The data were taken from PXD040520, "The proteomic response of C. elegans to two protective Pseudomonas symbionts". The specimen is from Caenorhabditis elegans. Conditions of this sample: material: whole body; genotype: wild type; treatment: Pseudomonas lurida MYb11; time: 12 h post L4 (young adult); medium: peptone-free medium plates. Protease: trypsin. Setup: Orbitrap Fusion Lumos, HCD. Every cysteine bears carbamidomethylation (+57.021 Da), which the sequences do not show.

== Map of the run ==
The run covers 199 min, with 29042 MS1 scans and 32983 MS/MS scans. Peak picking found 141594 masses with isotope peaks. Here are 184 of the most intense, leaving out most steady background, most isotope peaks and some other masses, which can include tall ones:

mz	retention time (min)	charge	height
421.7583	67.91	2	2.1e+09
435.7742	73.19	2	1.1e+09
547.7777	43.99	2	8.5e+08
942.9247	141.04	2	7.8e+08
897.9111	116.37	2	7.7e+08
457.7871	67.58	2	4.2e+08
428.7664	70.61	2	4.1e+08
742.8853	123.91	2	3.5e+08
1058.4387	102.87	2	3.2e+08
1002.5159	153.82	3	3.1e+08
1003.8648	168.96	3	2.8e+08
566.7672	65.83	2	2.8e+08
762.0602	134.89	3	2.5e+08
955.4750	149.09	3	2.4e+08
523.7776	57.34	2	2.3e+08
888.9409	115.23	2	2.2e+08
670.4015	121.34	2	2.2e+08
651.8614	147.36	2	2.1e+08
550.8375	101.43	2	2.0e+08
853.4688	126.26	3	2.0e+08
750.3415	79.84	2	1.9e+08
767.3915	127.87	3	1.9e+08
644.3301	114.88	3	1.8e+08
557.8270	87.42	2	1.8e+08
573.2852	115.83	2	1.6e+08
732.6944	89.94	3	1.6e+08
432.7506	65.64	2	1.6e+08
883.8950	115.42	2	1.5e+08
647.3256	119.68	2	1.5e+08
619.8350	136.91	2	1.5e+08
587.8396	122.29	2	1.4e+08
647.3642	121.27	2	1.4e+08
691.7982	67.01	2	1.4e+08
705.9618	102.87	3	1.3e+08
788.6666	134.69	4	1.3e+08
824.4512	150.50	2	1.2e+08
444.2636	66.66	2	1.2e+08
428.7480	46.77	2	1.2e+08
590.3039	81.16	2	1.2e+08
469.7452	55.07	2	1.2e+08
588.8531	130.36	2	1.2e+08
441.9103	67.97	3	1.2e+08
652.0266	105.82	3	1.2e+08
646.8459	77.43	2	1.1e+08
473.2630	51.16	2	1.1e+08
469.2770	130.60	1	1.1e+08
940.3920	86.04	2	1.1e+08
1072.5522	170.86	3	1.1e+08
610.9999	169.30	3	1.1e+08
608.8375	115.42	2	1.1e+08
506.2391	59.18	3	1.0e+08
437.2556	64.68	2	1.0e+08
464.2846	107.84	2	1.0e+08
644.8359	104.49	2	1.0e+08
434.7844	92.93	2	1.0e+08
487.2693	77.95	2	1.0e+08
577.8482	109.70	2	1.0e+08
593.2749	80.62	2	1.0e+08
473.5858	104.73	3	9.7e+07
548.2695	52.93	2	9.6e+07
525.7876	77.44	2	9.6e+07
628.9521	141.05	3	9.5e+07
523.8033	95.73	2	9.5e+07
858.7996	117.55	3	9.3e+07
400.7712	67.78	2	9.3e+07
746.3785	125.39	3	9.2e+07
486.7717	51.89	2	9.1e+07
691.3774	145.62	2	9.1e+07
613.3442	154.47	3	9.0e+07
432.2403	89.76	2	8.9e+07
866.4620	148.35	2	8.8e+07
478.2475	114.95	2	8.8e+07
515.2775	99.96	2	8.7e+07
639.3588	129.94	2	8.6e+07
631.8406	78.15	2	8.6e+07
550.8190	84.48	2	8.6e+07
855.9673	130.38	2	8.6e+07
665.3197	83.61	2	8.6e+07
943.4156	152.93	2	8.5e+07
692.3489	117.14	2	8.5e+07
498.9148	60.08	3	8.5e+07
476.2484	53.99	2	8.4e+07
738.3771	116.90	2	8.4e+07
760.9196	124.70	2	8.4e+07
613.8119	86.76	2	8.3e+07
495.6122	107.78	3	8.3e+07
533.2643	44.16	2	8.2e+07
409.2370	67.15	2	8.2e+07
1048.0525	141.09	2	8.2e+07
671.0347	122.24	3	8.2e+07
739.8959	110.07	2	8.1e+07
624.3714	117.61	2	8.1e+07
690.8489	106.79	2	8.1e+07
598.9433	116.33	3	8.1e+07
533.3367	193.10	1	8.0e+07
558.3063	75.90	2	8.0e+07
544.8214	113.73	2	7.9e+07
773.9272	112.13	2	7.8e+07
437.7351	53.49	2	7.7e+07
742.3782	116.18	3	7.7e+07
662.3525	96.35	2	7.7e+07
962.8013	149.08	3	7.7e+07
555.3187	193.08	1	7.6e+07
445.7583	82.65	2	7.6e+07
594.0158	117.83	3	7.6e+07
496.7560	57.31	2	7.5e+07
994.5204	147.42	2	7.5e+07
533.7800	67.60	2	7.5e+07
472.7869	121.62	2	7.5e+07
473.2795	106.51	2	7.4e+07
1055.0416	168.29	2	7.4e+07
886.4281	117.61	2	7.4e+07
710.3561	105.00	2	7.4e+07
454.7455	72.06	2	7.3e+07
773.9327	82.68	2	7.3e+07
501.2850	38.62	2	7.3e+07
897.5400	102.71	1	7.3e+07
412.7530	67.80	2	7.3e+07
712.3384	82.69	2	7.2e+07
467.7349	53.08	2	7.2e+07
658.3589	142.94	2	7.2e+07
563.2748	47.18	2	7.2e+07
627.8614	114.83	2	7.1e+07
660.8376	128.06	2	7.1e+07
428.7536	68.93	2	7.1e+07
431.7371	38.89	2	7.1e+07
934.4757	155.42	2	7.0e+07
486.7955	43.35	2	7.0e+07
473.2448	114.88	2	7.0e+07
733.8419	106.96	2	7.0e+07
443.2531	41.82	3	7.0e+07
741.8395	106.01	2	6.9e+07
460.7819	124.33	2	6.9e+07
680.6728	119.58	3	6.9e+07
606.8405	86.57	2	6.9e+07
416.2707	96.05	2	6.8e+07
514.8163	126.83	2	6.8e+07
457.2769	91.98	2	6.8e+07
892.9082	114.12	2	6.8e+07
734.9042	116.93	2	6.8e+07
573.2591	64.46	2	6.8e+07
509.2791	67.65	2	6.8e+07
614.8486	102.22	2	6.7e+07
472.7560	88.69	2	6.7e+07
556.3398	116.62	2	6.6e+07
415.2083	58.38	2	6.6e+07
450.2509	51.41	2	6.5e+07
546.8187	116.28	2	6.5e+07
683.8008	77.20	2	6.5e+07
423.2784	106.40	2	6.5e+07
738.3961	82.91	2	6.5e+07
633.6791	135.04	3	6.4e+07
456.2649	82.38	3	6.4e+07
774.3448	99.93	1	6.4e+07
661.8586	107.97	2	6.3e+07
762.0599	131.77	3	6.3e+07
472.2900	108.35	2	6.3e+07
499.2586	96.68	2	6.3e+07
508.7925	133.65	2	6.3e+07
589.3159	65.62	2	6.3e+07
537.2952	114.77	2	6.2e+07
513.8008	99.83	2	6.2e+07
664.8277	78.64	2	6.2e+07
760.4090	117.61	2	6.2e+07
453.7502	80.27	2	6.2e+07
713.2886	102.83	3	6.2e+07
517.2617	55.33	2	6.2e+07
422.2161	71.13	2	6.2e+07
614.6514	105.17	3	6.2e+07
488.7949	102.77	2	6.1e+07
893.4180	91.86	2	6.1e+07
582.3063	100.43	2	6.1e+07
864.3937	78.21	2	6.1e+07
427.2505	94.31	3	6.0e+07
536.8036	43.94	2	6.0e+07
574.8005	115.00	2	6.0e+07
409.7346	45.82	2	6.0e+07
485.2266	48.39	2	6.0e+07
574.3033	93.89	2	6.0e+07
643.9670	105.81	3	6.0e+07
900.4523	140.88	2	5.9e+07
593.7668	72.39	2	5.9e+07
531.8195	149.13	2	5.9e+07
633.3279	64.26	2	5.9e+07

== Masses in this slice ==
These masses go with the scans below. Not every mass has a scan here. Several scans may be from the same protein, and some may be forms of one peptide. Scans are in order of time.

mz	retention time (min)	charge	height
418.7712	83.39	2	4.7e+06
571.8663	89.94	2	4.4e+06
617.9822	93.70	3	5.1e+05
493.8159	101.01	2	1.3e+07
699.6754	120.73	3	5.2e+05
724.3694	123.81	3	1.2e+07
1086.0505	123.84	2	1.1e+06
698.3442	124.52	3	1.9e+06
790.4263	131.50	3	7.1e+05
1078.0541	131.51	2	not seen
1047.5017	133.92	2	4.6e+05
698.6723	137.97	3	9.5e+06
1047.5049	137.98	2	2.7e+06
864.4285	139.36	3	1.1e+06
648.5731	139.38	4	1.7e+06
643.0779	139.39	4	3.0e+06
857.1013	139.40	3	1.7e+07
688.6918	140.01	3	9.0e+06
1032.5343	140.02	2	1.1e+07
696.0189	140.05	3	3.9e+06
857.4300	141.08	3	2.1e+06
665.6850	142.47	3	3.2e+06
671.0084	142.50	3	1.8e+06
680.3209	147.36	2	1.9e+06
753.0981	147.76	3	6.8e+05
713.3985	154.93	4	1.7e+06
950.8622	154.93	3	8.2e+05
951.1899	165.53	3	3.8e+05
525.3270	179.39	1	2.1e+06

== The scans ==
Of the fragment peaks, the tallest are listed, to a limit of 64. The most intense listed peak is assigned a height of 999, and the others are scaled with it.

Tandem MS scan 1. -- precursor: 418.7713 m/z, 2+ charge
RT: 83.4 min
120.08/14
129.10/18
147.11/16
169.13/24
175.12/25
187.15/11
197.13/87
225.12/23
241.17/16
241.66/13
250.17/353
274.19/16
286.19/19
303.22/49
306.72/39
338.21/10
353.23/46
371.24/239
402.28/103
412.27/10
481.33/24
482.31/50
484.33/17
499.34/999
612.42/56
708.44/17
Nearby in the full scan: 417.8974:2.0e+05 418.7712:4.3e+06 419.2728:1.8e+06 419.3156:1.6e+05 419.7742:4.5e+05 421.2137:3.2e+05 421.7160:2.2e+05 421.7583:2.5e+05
Assignments:
ion	m/z
y1-H2O	129.10
y1	147.11
a2	197.13
b2	225.12
y4-NH3++	241.66
y4++	250.17
y2-NH3	286.19
y2	303.22
y5++	306.72
b3	338.21
int PVR	353.23
y3	402.28
y4-H2O	481.33
y4-NH3	482.31
y4	499.34
y5	612.42
Likeliest peptide: [-17.0265]-QLLPVRK
Confidence: 99%
Protein: Vitellogenin-1 (vit-1, P55155)

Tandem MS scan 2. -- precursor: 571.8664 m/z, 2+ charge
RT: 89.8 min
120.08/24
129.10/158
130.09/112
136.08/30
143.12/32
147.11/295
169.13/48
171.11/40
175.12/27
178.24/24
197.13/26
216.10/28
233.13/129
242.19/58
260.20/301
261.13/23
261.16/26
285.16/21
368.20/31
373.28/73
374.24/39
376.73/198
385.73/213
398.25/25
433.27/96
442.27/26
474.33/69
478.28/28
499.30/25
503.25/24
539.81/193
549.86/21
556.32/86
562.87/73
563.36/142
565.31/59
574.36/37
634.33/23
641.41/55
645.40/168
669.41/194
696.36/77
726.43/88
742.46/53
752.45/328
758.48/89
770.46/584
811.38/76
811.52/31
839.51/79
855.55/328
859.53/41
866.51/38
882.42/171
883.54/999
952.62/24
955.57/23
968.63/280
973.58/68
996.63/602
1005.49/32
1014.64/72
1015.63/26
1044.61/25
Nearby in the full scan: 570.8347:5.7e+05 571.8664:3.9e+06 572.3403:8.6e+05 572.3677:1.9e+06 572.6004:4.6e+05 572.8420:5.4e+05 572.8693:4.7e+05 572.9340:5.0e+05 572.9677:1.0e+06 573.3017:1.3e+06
Assignments:
ion	m/z
y1-H2O	129.10
y1-NH3	130.09
int GI-CO	143.12
y1	147.11
int GI	171.11
y2-H2O	242.19
y2	260.20
y3	373.28
b7-H2O++	376.73
b7++	385.73
b3	398.25
b8-H2O++	433.27
b8++	442.27
y4	474.33
b4	499.30
b5	556.32
prec-H2O++	562.87
prec-NH3++	563.36
a6	641.41
b6	669.41
a7	742.46
b7-H2O	752.45
b7	770.46
a8	855.55
b8-NH3	866.51
b8	883.54
a9	968.63
b9	996.63
Likeliest peptide: RIQTGITLLK
Confidence: 99%
Protein: Vitellogenin-1 (vit-1, P55155)

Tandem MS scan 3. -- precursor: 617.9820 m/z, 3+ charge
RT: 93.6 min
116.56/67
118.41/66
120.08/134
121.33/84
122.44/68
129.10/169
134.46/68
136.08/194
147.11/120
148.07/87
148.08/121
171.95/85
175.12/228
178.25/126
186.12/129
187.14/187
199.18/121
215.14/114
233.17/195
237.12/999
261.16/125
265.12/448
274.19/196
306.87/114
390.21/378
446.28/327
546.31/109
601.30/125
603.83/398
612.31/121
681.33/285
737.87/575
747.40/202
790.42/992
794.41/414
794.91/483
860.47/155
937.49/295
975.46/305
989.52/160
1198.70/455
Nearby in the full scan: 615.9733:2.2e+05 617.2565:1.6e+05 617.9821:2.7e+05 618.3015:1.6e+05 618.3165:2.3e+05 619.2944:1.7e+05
Assignments:
ion	m/z
immonium Y	136.08
y1	175.12
a2	237.12
b2	265.12
y2	274.19
y5-H2O	601.30
prec-NH3+++	612.31
y11++	681.33
y12++	737.87
y6	747.40
y13++	794.41
y13++ isotope	794.91
y7	860.47
y8	989.52
Likeliest peptide: TYILENEELKESEVR
Confidence: 99%
Protein: Vitellogenin-1 (vit-1, P55155)

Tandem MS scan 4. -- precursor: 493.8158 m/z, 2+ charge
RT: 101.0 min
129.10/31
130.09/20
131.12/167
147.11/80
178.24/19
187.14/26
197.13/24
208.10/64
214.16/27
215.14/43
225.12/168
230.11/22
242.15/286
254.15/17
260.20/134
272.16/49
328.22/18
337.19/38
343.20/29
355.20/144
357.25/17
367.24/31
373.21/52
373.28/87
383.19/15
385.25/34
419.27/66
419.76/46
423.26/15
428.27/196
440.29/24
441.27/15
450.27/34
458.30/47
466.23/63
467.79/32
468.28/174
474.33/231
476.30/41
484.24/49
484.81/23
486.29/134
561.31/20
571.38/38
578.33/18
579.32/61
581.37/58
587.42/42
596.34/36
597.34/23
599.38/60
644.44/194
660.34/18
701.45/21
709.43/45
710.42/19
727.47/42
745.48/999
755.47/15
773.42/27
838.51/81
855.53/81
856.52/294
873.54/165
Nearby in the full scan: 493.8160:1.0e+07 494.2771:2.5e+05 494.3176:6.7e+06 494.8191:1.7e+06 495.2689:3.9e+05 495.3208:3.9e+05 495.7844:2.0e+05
Against scan 2, this peptide measures about 156.10 Da lighter. Shared peaks include that scan's y1, y2, y3 and y4. Moved by the same mass: that scan's b3 to 242.15 (b2 here), b4 to 343.20 (b3 here).
Assignments:
ion	m/z
y1-H2O	129.10
y1-NH3	130.09
y1	147.11
int IT-CO	187.14
int IT-H2O	197.13
a2	214.16
int IT	215.14
b2-NH3	225.12
int QT	230.11
b2	242.15
int TGI-H2O	254.15
y2	260.20
int TGI	272.16
int ITL	328.22
b3	343.20
int TGIT	373.21
y3	373.28
b4-NH3	383.19
int GITL	385.25
y8-H2O++	428.27
y4	474.33
prec-H2O++	484.81
y5	587.42
b6-H2O	596.34
y6	644.44
b7-H2O	709.43
y7	745.48
y8-H2O	855.53
y8-NH3	856.52
y8	873.54
Likeliest peptide: IQTGITLLK
Confidence: 99%
Protein: Vitellogenin-1 (vit-1, P55155)

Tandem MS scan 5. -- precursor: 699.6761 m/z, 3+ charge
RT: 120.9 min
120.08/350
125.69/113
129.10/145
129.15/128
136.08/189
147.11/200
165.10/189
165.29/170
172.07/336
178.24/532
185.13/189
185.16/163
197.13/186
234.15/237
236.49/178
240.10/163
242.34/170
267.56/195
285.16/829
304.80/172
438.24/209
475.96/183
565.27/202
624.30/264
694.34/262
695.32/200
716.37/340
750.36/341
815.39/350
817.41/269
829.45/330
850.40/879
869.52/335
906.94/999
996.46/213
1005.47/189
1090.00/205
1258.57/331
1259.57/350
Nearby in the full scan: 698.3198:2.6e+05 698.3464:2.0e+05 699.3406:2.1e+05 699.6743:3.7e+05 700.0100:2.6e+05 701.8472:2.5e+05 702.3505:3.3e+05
Assignments:
ion	m/z
immonium F	120.08
y1-H2O	129.10
y1	147.11
b2	172.07
int IA	185.13
y2	234.15
b3	285.16
y5	624.30
y12++	750.36
y14++	850.40
y15++	906.94
y8	996.46
y10	1258.57
y10 isotope	1259.57
Likeliest peptide: NGLIAELQFDKEDAEW[+3.9949]SK
Confidence: 85%
Protein: Vitellogenin-1 (vit-1, P55155)

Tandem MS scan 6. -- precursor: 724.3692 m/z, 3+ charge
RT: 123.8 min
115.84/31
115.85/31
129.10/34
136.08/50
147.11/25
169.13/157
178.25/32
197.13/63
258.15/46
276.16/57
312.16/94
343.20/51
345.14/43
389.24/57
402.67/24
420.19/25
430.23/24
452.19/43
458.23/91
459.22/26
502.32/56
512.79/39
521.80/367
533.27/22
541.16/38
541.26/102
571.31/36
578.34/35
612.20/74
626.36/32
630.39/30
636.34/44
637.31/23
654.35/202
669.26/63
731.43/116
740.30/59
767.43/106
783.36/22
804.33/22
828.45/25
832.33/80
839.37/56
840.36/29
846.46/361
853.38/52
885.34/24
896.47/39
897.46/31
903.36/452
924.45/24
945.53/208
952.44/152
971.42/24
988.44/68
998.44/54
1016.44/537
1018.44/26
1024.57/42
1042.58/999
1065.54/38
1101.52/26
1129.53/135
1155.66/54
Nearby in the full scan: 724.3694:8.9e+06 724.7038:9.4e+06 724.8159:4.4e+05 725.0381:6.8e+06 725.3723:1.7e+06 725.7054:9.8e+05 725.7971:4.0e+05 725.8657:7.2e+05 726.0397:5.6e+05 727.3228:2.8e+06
Assignments:
ion	m/z
y1-H2O	129.10
immonium Y	136.08
y1	147.11
int PV-CO	169.13
int PV	197.13
y2-H2O	258.15
y2	276.16
int PVD	312.16
int TQL	343.20
int DTQ	345.14
y3	389.24
b7++	452.19
int DTQL	458.23
y4	502.32
y9-H2O++	512.79
y9++	521.80
int DM[+15.9949]DY	541.16
int PVDTQ	541.26
y10++	578.34
y11-NH3++	626.36
y5	630.39
int PVDTQL	654.35
b5	669.26
y6	731.43
a6	804.33
y7-H2O	828.45
b6	832.33
b7-CH4SO	839.37
y7	846.46
b7-H2O	885.34
b7	903.36
y8	945.53
b8-CH4SO	952.44
a8	988.44
b8-H2O	998.44
b8	1016.44
y9-H2O	1024.57
y9	1042.58
b9	1129.53
y10	1155.66
Likeliest peptide: YKDM[+15.9949]DYAILPVDTQLIEK
Confidence: 99%
Protein: Vitellogenin-1 (vit-1, P55155)

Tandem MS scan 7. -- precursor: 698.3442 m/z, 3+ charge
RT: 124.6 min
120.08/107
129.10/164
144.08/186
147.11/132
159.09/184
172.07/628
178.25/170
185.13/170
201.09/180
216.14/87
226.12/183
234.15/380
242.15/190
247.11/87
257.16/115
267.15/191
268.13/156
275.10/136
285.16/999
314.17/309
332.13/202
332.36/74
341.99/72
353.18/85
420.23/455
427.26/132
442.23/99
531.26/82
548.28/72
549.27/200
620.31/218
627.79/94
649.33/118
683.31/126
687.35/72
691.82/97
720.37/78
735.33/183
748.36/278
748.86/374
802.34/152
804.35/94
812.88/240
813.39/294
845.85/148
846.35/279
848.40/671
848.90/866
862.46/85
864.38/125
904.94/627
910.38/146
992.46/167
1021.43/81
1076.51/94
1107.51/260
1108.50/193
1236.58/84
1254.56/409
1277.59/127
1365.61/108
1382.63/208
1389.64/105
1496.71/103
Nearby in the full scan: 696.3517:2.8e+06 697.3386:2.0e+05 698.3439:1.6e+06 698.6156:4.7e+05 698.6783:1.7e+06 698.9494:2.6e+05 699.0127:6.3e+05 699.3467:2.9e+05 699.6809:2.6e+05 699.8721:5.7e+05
Against scan 5, this peptide measures about 4.00 Da lighter. Recurring here: scan 5's b2, b3, y1 and y2. Moved by the same mass, divided by the ion's charge: that scan's y5 to 620.31, y8 to 992.46, y10 to 1254.56, y12++ to 748.36, y14++ to 848.40.
Assignments:
ion	m/z
immonium F	120.08
y1-H2O	129.10
a2	144.08
y1	147.11
immonium W	159.09
b2	172.07
int IA	185.13
int AE	201.09
y2-H2O	216.14
y2	234.15
int LQ	242.15
a3	257.16
b3-H2O	267.15
b3-NH3	268.13
b3	285.16
int IAE	314.17
y3	420.23
int LIAE	427.26
int AELQ	442.23
y4-H2O	531.26
y4	549.27
y5	620.31
y10++	627.79
y11-NH3++	683.31
y11++	691.82
y6	735.33
y12++	748.36
y12++ isotope	748.86
y13++	812.88
y13++ isotope	813.39
y14++	848.40
y14++ isotope	848.90
y7	864.38
y15++	904.94
y8	992.46
y9	1107.51
y10	1254.56
y11-NH3	1365.61
y11	1382.63
Likeliest peptide: NGLIAELQFDKEDAEWSK
Confidence: 99%
Protein: Vitellogenin-1 (vit-1, P55155)

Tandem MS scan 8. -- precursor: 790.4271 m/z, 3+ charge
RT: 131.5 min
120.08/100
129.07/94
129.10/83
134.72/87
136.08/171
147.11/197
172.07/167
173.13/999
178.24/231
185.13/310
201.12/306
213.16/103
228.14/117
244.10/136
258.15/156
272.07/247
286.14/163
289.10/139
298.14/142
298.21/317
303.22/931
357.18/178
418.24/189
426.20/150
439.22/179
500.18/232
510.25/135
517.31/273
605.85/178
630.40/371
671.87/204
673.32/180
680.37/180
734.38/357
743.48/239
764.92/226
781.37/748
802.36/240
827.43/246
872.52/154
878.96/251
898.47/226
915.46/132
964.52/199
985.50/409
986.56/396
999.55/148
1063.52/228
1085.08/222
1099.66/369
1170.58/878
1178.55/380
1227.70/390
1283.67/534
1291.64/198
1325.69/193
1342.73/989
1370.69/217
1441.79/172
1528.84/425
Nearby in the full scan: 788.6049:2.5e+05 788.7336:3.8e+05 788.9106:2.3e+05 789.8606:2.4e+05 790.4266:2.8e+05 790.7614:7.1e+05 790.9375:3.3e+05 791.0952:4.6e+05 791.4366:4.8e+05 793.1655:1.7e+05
Assignments:
ion	m/z
int AG	129.07
int GN	172.07
a2	173.13
b2	201.12
int IV	213.16
int LN	228.14
int N[+0.9840]Q	244.10
b3	258.15
int GLD	286.14
y2	303.22
int N[+0.9840]QL	357.18
y3	418.24
b5-NH3	426.20
y4	517.31
y10-NH3++	605.85
y5	630.40
y11++	671.87
y6	743.48
y13++	764.92
y7	872.52
y15++	878.96
y8	986.56
y18++	999.55
y20++	1085.08
y9	1099.66
y10	1227.70
y11-NH3	1325.69
y11	1342.73
y12	1441.79
y13	1528.84
Likeliest peptide: SIGNAGLDISVN[+0.9840]QLNEIIVDKR
Confidence: 95%
Protein: Vitellogenin-1 (vit-1, P55155)

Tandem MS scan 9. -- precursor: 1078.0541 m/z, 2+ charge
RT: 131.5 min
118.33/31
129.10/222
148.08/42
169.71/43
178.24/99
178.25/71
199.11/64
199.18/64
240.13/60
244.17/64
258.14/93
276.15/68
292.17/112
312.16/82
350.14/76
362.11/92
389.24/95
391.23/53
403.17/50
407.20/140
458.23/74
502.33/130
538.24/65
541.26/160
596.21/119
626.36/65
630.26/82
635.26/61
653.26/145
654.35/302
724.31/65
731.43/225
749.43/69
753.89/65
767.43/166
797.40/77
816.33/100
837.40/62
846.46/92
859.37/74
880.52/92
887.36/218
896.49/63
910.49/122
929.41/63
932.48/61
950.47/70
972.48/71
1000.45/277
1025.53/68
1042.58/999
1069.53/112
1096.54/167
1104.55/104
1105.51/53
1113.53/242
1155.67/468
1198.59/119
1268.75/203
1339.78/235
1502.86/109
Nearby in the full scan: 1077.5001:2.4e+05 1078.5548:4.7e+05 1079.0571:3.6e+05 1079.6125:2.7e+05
Compared with scan 6, this peptide measures about 15.99 Da lighter. Shared peaks include that scan's y2, y3, y4, y6, y7, y9 and y10. Moved by the same mass: that scan's b5 to 653.26, b6 to 816.33, b7 to 887.36, b8 to 1000.45, b9 to 1113.53.
Assignments:
ion	m/z
y1-H2O	129.10
y2-H2O	258.14
y2	276.15
b2	292.17
int PVD	312.16
int DYA	350.14
y3	389.24
b3	407.20
int DTQL	458.23
y4	502.33
b4	538.24
int PVDTQ	541.26
y11-NH3++	626.36
b5-H2O	635.26
b5	653.26
int PVDTQL	654.35
y6	731.43
b6	816.33
y7	846.46
a7	859.37
b7	887.36
y16++	932.48
b8	1000.45
y9	1042.58
b9	1113.53
y10	1155.67
y11	1268.75
y12	1339.78
y13	1502.86
Likeliest peptide: YKDMDYAILPVDTQLIEK
Confidence: 99%
Protein: Vitellogenin-1 (vit-1, P55155)

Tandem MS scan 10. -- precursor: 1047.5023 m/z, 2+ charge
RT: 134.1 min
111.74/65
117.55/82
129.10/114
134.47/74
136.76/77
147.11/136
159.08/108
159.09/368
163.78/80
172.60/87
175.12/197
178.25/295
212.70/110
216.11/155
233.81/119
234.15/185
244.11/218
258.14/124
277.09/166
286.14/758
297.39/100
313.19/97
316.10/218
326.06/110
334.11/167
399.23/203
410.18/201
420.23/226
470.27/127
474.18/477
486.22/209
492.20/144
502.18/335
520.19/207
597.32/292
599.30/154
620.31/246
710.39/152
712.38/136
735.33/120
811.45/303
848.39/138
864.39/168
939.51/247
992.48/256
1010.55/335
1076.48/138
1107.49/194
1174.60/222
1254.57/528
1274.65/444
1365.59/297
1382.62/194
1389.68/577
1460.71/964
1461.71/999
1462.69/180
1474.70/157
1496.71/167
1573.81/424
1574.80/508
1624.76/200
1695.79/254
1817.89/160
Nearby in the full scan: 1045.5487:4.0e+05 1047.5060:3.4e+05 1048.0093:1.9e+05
Against scan 7, the neutral mass is about 0.98 Da heavier. Shared peaks include that scan's y3, y5, y6, y8, y9, y10, y11 and y14++. Shifted by that mass: that scan's b3 to 286.14.
Assignments:
ion	m/z
y1-H2O	129.10
y1	147.11
immonium W	159.09
y2	234.15
a3	258.14
b3	286.14
b4	399.23
y3	420.23
b6	599.30
y5	620.31
b7	712.38
y6	735.33
y14++	848.39
y8	992.48
y9	1107.49
y10	1254.57
y11-NH3	1365.59
y11	1382.62
b13	1474.70
y13	1624.76
y14	1695.79
Likeliest peptide: N[+0.9840]GLIAELQFDKEDAEWSK
Confidence: 95%
Protein: Vitellogenin-1 (vit-1, P55155)

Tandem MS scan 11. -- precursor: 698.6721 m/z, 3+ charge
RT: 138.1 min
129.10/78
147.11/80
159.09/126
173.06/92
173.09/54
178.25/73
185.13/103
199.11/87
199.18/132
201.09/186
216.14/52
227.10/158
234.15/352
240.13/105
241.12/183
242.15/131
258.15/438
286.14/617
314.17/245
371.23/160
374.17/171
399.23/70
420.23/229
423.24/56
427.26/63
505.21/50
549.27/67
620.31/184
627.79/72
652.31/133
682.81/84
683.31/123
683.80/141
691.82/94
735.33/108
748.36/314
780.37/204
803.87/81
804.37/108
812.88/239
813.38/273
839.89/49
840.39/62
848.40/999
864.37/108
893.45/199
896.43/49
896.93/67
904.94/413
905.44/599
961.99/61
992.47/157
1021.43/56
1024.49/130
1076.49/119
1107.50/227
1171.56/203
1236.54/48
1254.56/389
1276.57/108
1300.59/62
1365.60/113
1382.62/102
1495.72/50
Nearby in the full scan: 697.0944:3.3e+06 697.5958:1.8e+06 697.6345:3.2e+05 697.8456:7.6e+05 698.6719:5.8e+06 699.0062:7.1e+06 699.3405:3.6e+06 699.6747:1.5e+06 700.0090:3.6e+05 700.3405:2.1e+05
Same neutral mass as scan 10, at another charge, but 4 min later. Recurring here: that scan's y3, y5, y6, y8, y9, y10, y11 and y14++.
Assignments:
ion	m/z
y1-H2O	129.10
y1	147.11
immonium W	159.09
b2	173.06
int AE-CO	173.09
int IA	185.13
int AE	201.09
y2-H2O	216.14
y2	234.15
int LQ	242.15
a3	258.15
b3	286.14
int IAE	314.17
a4	371.23
b4	399.23
y3	420.23
int LIAE	427.26
y4	549.27
y5	620.31
y10++	627.79
y11-H2O++	682.81
y11-NH3++	683.31
y11-NH3++ isotope	683.80
y11++	691.82
y6	735.33
y12++	748.36
y13-H2O++	803.87
y13-H2O++ isotope	804.37
y13++	812.88
y13++ isotope	813.38
y14-NH3++	839.89
y14-NH3++ isotope	840.39
y14++	848.40
y7	864.37
y15-NH3++	896.43
y15-NH3++ isotope	896.93
y15++	904.94
y15++ isotope	905.44
y8	992.47
y9	1107.50
y10	1254.56
y11-NH3	1365.60
y11	1382.62
y12	1495.72
Likeliest peptide: N[+0.9840]GLIAELQFDKEDAEWSK
Confidence: 95%
Protein: Vitellogenin-1 (vit-1, P55155)

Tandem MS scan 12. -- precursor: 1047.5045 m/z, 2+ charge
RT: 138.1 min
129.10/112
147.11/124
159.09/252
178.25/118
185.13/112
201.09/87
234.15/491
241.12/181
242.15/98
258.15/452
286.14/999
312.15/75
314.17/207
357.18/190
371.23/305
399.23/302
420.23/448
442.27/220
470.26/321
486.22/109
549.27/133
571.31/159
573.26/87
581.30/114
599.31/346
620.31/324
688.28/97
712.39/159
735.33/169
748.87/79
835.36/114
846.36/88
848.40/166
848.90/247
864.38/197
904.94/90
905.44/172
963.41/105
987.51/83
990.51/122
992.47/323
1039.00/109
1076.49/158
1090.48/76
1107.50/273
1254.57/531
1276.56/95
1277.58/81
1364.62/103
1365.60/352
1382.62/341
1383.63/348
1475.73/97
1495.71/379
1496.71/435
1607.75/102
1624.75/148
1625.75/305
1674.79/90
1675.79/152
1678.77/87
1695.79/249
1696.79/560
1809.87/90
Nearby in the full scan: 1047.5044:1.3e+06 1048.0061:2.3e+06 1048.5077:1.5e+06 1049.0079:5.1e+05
Same neutral mass as scan 11, in a different charge state and at about the same time. The peaks in common include scan 11's y7, y8, y9, y10, y11, y12, y14++ and y15++.
Assignments:
ion	m/z
y1-H2O	129.10
y1	147.11
immonium W	159.09
int IA	185.13
int AE	201.09
y2	234.15
int LQ	242.15
a3	258.15
b3	286.14
int IAE	314.17
a4	371.23
b4	399.23
y3	420.23
a5	442.27
b5	470.26
y4	549.27
a6	571.31
b6-H2O	581.30
b6	599.31
y5	620.31
b7	712.39
y6	735.33
y7-H2O	846.36
y14++	848.40
y14++ isotope	848.90
y7	864.38
y15++	904.94
y15++ isotope	905.44
b9	987.51
y8	992.47
prec-NH3++	1039.00
y9-NH3	1090.48
y9	1107.50
y10	1254.57
y11-H2O	1364.62
y11-NH3	1365.60
y11	1382.62
y11 isotope	1383.63
y12	1495.71
y12 isotope	1496.71
y13	1624.75
b15	1674.79
b15 isotope	1675.79
y14-NH3	1678.77
y14	1695.79
Likeliest peptide: N[+0.9840]GLIAELQFDKEDAEWSK
Confidence: 98%
Protein: Vitellogenin-1 (vit-1, P55155)

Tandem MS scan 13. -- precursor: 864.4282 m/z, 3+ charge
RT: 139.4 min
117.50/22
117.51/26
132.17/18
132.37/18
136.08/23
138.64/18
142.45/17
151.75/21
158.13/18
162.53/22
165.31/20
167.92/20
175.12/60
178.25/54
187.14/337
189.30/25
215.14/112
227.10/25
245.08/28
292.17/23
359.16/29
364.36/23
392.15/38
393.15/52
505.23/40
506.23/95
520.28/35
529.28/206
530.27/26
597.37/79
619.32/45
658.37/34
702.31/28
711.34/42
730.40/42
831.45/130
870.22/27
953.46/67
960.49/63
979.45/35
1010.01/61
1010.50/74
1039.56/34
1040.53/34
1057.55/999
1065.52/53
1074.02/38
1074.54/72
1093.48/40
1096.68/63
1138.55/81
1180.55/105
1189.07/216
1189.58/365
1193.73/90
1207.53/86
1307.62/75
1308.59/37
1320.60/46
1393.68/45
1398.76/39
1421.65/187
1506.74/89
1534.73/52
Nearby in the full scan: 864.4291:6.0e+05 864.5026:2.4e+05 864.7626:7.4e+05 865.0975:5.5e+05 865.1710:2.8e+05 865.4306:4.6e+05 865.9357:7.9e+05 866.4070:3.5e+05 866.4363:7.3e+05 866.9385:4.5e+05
Assignments:
ion	m/z
y1	175.12
a2	187.14
b2	215.14
int PE	227.10
int TEQ	359.16
y9-H2O++	520.28
y9++	529.28
y6	730.40
y7	831.45
y16++	953.46
y8	960.49
y17++	1010.01
y9-NH3	1040.53
y9	1057.55
y18-NH3++	1065.52
y18++	1074.02
y19++	1138.55
y20-NH3++	1180.55
y20++	1189.07
y20++ isotope	1189.58
b11	1307.62
b12	1421.65
a13	1506.74
b13	1534.73
Likeliest peptide: TITEQIQEVENNIPETSHFLAR with a sodium ion in place of a proton (+21.982 Da) (unlocalised)
Confidence: 90%
Protein: Vitellogenin-1 (vit-1, P55155)

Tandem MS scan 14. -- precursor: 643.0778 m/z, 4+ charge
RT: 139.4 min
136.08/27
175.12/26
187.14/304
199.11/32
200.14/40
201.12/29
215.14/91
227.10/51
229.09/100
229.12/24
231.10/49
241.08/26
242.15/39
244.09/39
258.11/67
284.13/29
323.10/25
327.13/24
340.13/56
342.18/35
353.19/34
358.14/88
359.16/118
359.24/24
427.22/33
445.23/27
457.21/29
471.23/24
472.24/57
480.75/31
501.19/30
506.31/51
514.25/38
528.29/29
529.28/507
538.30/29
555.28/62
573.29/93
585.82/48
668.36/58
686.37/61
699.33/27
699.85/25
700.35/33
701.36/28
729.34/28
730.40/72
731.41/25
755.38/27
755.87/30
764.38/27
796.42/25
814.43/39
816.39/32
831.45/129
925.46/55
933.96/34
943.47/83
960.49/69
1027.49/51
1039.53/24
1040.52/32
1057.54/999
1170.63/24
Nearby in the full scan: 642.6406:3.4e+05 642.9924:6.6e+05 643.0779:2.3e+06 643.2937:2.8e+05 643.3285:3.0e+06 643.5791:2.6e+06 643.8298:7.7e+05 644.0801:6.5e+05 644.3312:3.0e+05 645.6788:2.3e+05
Relative to scan 13, this peptide measures about 21.98 Da lighter. Recurring here: scan 13's b2, y1, y6, y7, y8, y9 and y9++.
Assignments:
ion	m/z
y1	175.12
a2	187.14
int PE-CO	199.11
int EV-CO	201.12
b2	215.14
int PE	227.10
int NN	229.09
int EV	229.12
int TE	231.10
int QI	242.15
int EN	244.09
int EQ	258.11
int ENN-H2O	340.13
int NNI	342.18
y9+++	353.19
int ENN	358.14
int TEQ	359.16
y3	359.24
b4-H2O	427.22
b4	445.23
y8-NH3++	472.24
y8++	480.75
y4	506.31
y9++	529.28
b5-H2O	555.28
b5	573.29
y10++	585.82
b6-H2O	668.36
b6	686.37
y12++	699.85
y6	730.40
y13-H2O++	755.38
y13-NH3++	755.87
y13++	764.38
b7-H2O	796.42
b7	814.43
y7	831.45
b8-H2O	925.46
y16-NH3++	933.96
b8	943.47
y8	960.49
y9-H2O	1039.53
y9-NH3	1040.52
y9	1057.54
y10	1170.63
Likeliest peptide: TITEQIQEVENNIPETSHFLAR
Confidence: 99%
Protein: Vitellogenin-1 (vit-1, P55155)

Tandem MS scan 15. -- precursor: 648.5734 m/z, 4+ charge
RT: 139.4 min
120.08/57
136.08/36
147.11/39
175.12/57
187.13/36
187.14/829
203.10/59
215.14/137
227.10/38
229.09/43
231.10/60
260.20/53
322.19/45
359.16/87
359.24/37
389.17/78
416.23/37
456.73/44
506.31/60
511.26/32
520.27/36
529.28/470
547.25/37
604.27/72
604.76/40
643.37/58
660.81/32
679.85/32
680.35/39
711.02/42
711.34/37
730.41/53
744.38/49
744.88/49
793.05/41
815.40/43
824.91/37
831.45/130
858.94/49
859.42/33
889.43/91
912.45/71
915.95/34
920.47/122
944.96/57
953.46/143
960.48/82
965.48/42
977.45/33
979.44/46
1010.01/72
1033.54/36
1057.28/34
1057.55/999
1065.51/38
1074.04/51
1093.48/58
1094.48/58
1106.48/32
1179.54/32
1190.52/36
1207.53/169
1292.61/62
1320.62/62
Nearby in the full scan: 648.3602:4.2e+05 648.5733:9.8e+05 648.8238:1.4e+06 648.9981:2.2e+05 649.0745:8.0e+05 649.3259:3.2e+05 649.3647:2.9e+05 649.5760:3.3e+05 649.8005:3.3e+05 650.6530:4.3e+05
Same neutral mass as scan 13, at another charge and at about the same time. A modification may sit on another residue here, which would move the fragments between the two sites. Shared peaks include scan 13's y1, y6, y7, y9, y9++, y16++, y17++ and y18++.
Assignments:
ion	m/z
immonium F	120.08
y1	175.12
a2	187.14
int TE-CO	203.10
b2	215.14
int PE	227.10
int NN	229.09
int TE	231.10
y5++	322.19
int TEQ	359.16
y3	359.24
y7++	416.23
y4	506.31
y9-H2O++	520.27
y9++	529.28
y5	643.37
y6	730.41
y20+++	793.05
y14++	824.91
y7	831.45
y15++	889.43
y16-NH3++	944.96
y16++	953.46
y17++	1010.01
y9	1057.55
y18-NH3++	1065.51
y18++	1074.04
Likeliest peptide: TITEQIQEVENNIPETSHFLAR plus a sodium ion in place of a proton (+21.982 Da), site not determined
Confidence: 90%
Protein: Vitellogenin-1 (vit-1, P55155)

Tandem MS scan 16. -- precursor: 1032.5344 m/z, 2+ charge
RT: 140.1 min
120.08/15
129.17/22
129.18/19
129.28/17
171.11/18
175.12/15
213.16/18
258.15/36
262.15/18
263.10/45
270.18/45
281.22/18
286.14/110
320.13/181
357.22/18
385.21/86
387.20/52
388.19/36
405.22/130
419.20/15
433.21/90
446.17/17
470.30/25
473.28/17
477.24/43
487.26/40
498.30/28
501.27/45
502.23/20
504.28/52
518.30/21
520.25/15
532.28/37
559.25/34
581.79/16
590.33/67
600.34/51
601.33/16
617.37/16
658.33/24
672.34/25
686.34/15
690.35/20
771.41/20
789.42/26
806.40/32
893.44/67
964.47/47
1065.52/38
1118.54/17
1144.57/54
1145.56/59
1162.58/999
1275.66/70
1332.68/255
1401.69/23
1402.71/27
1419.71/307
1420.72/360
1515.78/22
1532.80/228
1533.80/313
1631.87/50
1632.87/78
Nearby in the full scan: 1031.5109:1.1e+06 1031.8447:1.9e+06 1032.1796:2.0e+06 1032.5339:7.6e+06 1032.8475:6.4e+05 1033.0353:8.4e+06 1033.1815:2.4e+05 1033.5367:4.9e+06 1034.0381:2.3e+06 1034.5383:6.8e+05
Assignments:
ion	m/z
immonium F	120.08
int GL	171.11
y1	175.12
int LV	213.16
int LSG	258.15
y2	262.15
b2	263.10
int GLV	270.18
int DGL	286.14
b3	320.13
int VLSG	357.22
int DGLV	385.21
a4	405.22
b4	433.21
y4	477.24
a5	504.28
b5	532.28
y11++	581.79
y5	590.33
y13-NH3++	658.33
b8-H2O	771.41
b8	789.42
y7	806.40
y8	893.44
y9	964.47
y10	1065.52
y11-H2O	1144.57
y11	1162.58
y12	1275.66
y13	1332.68
y14-H2O	1401.69
y14-H2O isotope	1402.71
y14	1419.71
y14 isotope	1420.72
y15-NH3	1515.78
y15	1532.80
y15 isotope	1533.80
y16	1631.87
y16 isotope	1632.87
Likeliest peptide: FDGLVLSGLPTASSELSQSR
Confidence: 99%
Protein: Vitellogenin-1 (vit-1, P55155)

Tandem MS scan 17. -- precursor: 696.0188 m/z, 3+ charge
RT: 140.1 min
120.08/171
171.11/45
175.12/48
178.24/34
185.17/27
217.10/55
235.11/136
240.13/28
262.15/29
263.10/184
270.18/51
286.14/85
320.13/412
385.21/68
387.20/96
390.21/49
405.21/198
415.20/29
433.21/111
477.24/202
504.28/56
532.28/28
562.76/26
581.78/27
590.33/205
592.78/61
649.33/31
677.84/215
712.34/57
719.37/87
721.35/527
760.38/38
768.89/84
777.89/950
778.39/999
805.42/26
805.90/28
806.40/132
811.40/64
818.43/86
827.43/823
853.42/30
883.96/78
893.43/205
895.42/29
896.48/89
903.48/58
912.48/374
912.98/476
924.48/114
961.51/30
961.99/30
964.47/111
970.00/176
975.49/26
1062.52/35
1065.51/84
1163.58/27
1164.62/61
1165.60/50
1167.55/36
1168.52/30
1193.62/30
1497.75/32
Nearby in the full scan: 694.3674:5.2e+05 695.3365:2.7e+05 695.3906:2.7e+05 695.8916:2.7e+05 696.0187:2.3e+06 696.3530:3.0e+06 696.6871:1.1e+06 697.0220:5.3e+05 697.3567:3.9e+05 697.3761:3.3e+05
Assignments: none made
Likeliest peptide: no reliable match

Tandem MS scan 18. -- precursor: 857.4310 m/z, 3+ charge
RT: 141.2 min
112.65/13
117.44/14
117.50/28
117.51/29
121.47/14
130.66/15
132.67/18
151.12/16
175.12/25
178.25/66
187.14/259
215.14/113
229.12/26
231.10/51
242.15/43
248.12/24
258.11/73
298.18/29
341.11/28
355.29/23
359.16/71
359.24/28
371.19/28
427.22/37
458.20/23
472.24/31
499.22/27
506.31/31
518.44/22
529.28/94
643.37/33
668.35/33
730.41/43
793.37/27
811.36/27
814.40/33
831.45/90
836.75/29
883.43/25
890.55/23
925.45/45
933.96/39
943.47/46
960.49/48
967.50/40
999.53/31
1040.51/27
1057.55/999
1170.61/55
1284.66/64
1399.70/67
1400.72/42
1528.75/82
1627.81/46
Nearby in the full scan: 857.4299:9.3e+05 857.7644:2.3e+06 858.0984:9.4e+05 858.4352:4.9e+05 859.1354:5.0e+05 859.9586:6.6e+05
Relative to scan 14, this peptide measures about 0.99 Da heavier. Recurring here: that scan's y3, y4, y6, y7, y8, y9, y9++ and y10.
Assignments:
ion	m/z
y1	175.12
a2	187.14
b2	215.14
int TE	231.10
int QI	242.15
int EQ	258.11
b3-H2O	298.18
int TEQ	359.16
y3	359.24
int EQI	371.19
b4-H2O	427.22
y8-NH3++	472.24
y4	506.31
y9++	529.28
y5	643.37
b6-H2O	668.35
y6	730.41
y14++	814.40
y7	831.45
b8-H2O	925.45
y16-H2O++	933.96
b8	943.47
y8	960.49
y9-NH3	1040.51
y9	1057.55
y10	1170.61
y11	1284.66
y12	1399.70
y13	1528.75
y14	1627.81
Likeliest peptide: TITEQIQEVEN[+0.9840]NIPETSHFLAR
Confidence: 85%
Close rivals: TITEQIQEVENN[+0.9840]IPETSHFLAR (15%)
Protein: Vitellogenin-1 (vit-1, P55155)

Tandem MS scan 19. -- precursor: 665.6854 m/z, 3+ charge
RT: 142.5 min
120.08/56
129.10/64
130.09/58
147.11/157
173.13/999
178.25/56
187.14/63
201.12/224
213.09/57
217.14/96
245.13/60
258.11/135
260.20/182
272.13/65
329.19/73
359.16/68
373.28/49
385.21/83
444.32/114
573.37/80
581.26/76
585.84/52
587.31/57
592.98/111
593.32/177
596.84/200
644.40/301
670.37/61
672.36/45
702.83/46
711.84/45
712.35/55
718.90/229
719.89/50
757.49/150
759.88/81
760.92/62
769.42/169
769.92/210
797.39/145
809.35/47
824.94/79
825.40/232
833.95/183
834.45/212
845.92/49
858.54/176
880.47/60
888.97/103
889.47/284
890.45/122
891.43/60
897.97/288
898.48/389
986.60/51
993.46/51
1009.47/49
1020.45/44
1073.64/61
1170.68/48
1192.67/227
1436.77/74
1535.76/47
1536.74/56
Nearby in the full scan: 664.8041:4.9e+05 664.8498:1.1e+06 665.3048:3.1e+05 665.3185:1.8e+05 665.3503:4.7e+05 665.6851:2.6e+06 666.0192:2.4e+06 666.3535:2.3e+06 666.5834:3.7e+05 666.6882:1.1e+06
Assignments: none made
Likeliest peptide: no peptide assigned

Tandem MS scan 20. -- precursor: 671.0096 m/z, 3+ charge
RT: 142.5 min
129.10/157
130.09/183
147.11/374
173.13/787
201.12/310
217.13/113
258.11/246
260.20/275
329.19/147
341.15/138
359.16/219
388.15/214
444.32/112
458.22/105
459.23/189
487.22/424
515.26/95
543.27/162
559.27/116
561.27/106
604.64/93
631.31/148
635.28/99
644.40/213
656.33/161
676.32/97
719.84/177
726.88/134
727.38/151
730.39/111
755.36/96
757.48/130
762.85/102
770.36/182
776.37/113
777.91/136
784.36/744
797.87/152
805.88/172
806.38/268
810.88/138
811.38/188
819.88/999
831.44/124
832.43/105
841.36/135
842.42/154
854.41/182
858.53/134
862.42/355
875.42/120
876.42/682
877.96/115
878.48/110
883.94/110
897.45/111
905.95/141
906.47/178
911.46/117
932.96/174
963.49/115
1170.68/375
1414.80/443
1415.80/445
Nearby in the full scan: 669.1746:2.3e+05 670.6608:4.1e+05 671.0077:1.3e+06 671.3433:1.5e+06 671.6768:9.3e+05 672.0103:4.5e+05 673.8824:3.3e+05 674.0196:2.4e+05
Assignments: none made
Likeliest peptide: unidentified

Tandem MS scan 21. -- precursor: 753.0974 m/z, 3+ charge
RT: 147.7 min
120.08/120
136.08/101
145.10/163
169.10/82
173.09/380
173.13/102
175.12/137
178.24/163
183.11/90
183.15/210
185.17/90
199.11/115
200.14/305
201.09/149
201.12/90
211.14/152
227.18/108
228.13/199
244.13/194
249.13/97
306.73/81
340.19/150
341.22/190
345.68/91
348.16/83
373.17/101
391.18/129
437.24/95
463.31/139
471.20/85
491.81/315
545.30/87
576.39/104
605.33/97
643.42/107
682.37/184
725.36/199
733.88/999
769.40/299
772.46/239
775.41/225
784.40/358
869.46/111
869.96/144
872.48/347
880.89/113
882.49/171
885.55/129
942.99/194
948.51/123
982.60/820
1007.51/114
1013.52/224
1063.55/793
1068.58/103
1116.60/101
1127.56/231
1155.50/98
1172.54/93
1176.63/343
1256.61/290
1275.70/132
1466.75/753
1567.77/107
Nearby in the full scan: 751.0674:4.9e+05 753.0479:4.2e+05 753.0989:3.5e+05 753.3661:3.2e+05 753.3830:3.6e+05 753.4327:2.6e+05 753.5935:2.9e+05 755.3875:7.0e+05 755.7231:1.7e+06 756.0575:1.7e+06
Assignments:
ion	m/z
b2	227.18
int PLE	340.19
b4	463.31
y9++	491.81
b5	576.39
y6	643.42
y7	772.46
y8	885.55
b8	948.51
y9	982.60
b9	1063.55
b10	1176.63
b11	1275.70
Likeliest peptide: ILVHIENEDIVPLEAAQLLK
Confidence: 99%
Protein: Vitellogenin-1 (vit-1, P55155)

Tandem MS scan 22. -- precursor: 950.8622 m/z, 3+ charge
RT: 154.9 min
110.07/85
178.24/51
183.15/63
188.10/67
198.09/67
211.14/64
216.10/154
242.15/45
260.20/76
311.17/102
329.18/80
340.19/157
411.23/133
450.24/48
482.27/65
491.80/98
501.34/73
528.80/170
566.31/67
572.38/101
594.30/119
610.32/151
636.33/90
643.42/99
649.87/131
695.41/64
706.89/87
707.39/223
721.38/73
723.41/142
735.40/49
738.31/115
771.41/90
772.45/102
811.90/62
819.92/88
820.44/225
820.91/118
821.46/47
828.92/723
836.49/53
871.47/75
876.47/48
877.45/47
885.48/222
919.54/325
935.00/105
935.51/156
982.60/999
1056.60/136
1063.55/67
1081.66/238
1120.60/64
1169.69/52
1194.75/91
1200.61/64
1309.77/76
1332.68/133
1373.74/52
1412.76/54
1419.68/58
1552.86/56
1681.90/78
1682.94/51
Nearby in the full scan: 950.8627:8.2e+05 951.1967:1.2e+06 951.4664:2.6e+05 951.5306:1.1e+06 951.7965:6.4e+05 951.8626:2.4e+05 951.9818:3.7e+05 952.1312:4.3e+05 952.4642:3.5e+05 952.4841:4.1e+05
Relative to scan 21, this peptide measures about 593.29 Da heavier. Shared peaks include that scan's y6, y7, y9 and y9++. Shifted by that mass: that scan's b4 to 1056.60 (b9 here), b5 to 1169.69 (b10 here).
Assignments:
ion	m/z
immonium H	110.07
int PL-CO	183.15
a2	188.10
b2-H2O	198.09
int PL	211.14
b2	216.10
int IQ	242.15
y2	260.20
b3-H2O	311.17
b3	329.18
int PLE	340.19
int PLEA	411.23
int PLEAA	482.27
y9++	491.80
y4	501.34
b9++	528.80
a5	566.31
y5	572.38
b5	594.30
int PLEAAQ	610.32
y6	643.42
b11++	649.87
b12++	706.89
b6	707.39
b13++	771.41
y7	772.45
b14-H2O++	819.92
b14++	828.92
b15-H2O++	876.47
b15++	885.48
b8	919.54
b16++	935.00
b16++ isotope	935.51
y9	982.60
b9	1056.60
y10	1081.66
b10	1169.69
y11	1194.75
y12	1309.77
b12	1412.76
y14	1552.86
y15	1681.90
Likeliest peptide: NTIQHILVHIENEDIVPLEAAQLLK
Confidence: 99%
Protein: Vitellogenin-1 (vit-1, P55155)

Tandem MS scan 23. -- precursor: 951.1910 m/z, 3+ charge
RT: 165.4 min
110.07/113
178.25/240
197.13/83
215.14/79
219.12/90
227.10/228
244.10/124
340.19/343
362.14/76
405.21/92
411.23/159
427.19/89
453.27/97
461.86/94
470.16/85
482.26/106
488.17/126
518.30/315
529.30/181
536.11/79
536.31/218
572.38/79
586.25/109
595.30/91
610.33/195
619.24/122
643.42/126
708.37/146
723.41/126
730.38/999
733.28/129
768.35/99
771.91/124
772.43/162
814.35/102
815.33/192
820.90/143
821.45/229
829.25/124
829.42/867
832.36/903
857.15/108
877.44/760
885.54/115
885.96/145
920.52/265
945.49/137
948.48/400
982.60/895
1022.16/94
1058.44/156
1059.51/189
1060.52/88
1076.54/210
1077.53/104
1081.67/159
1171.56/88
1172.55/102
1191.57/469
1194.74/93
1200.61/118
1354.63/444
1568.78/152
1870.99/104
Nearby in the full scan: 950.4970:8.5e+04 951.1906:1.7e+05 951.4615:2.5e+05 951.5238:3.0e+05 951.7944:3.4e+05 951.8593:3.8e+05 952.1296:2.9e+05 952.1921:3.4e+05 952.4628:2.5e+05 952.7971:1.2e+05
Compared with scan 22, the neutral mass is about 0.99 Da heavier. The peaks in common include that scan's y5, y6, y9, y10 and y11. Moved by the same mass, divided by the ion's charge: that scan's b5 to 595.30, b6 to 708.37, b8 to 920.52, b9++ to 529.30, b13++ to 771.91.
Assignments:
ion	m/z
immonium H	110.07
int PLE	340.19
b7++	411.23
int PLEAA	482.26
b9++	529.30
y5	572.38
b5	595.30
int PLEAAQ	610.33
y6	643.42
b6	708.37
b13++	771.91
b14-NH3++	820.90
b7	821.45
b14++	829.42
b15-NH3++	877.44
y8	885.54
b15++	885.96
b8	920.52
y9	982.60
y10	1081.67
y11	1194.74
Likeliest peptide: N[+0.9840]TIQHILVHIENEDIVPLEAAQLLK
Confidence: 75%
Close rivals: NTIQ[+0.9840]HILVHIENEDIVPLEAAQLLK (10%)
Protein: Vitellogenin-1 (vit-1, P55155)

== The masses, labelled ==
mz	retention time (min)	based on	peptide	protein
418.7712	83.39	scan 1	[-17.0265]-QLLPVRK	vit-1
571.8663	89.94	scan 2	RIQTGITLLK	vit-1
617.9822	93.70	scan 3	TYILENEELKESEVR	vit-1
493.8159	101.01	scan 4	IQTGITLLK	vit-1
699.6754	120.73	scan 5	NGLIAELQFDKEDAEW[+3.9949]SK	vit-1
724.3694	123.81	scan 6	YKDM[+15.9949]DYAILPVDTQLIEK	vit-1
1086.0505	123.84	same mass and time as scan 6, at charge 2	YKDM[+15.9949]DYAILPVDTQLIEK	vit-1
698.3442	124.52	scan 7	NGLIAELQFDKEDAEWSK	vit-1
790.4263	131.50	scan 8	SIGNAGLDISVN[+0.9840]QLNEIIVDKR	vit-1
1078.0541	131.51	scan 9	YKDMDYAILPVDTQLIEK	vit-1
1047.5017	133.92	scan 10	N[+0.9840]GLIAELQFDKEDAEWSK	vit-1
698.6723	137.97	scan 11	N[+0.9840]GLIAELQFDKEDAEWSK	vit-1
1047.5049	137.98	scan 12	N[+0.9840]GLIAELQFDKEDAEWSK	vit-1
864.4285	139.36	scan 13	TITEQIQEVENNIPETSHFLAR + a sodium ion in place of a proton (+21.982 Da) (site open)	vit-1
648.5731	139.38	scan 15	TITEQIQEVENNIPETSHFLAR + a sodium ion in place of a proton (+21.982 Da) (site open)	vit-1
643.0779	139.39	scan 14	TITEQIQEVENNIPETSHFLAR	vit-1
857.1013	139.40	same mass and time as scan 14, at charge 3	TITEQIQEVENNIPETSHFLAR	vit-1
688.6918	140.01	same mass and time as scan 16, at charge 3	FDGLVLSGLPTASSELSQSR	vit-1
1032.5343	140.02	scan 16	FDGLVLSGLPTASSELSQSR	vit-1
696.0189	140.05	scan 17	unknown	-
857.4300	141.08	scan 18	TITEQIQEVEN[+0.9840]NIPETSHFLAR (site uncertain)	vit-1
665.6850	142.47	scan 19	unknown	-
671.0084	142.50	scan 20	unknown	-
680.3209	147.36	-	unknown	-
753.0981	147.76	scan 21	ILVHIENEDIVPLEAAQLLK	vit-1
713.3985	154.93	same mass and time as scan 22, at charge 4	NTIQHILVHIENEDIVPLEAAQLLK	vit-1
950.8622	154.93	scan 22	NTIQHILVHIENEDIVPLEAAQLLK	vit-1
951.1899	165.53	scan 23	N[+0.9840]TIQHILVHIENEDIVPLEAAQLLK (site uncertain)	vit-1
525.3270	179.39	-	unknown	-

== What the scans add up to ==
- Scans 1, 2, 3, 4, 5, 6, 7, 8, 9, 10, 11, 12, 13, 14, 15, 16, 18, 21, 22 and 23: 11 peptides of Vitellogenin-1 (vit-1, P55155). These scans cover residues 34-53, 117-134, 242-256, 338-359, 402-426, 516-544, 741-750 and 778-795 of its 1616 residues.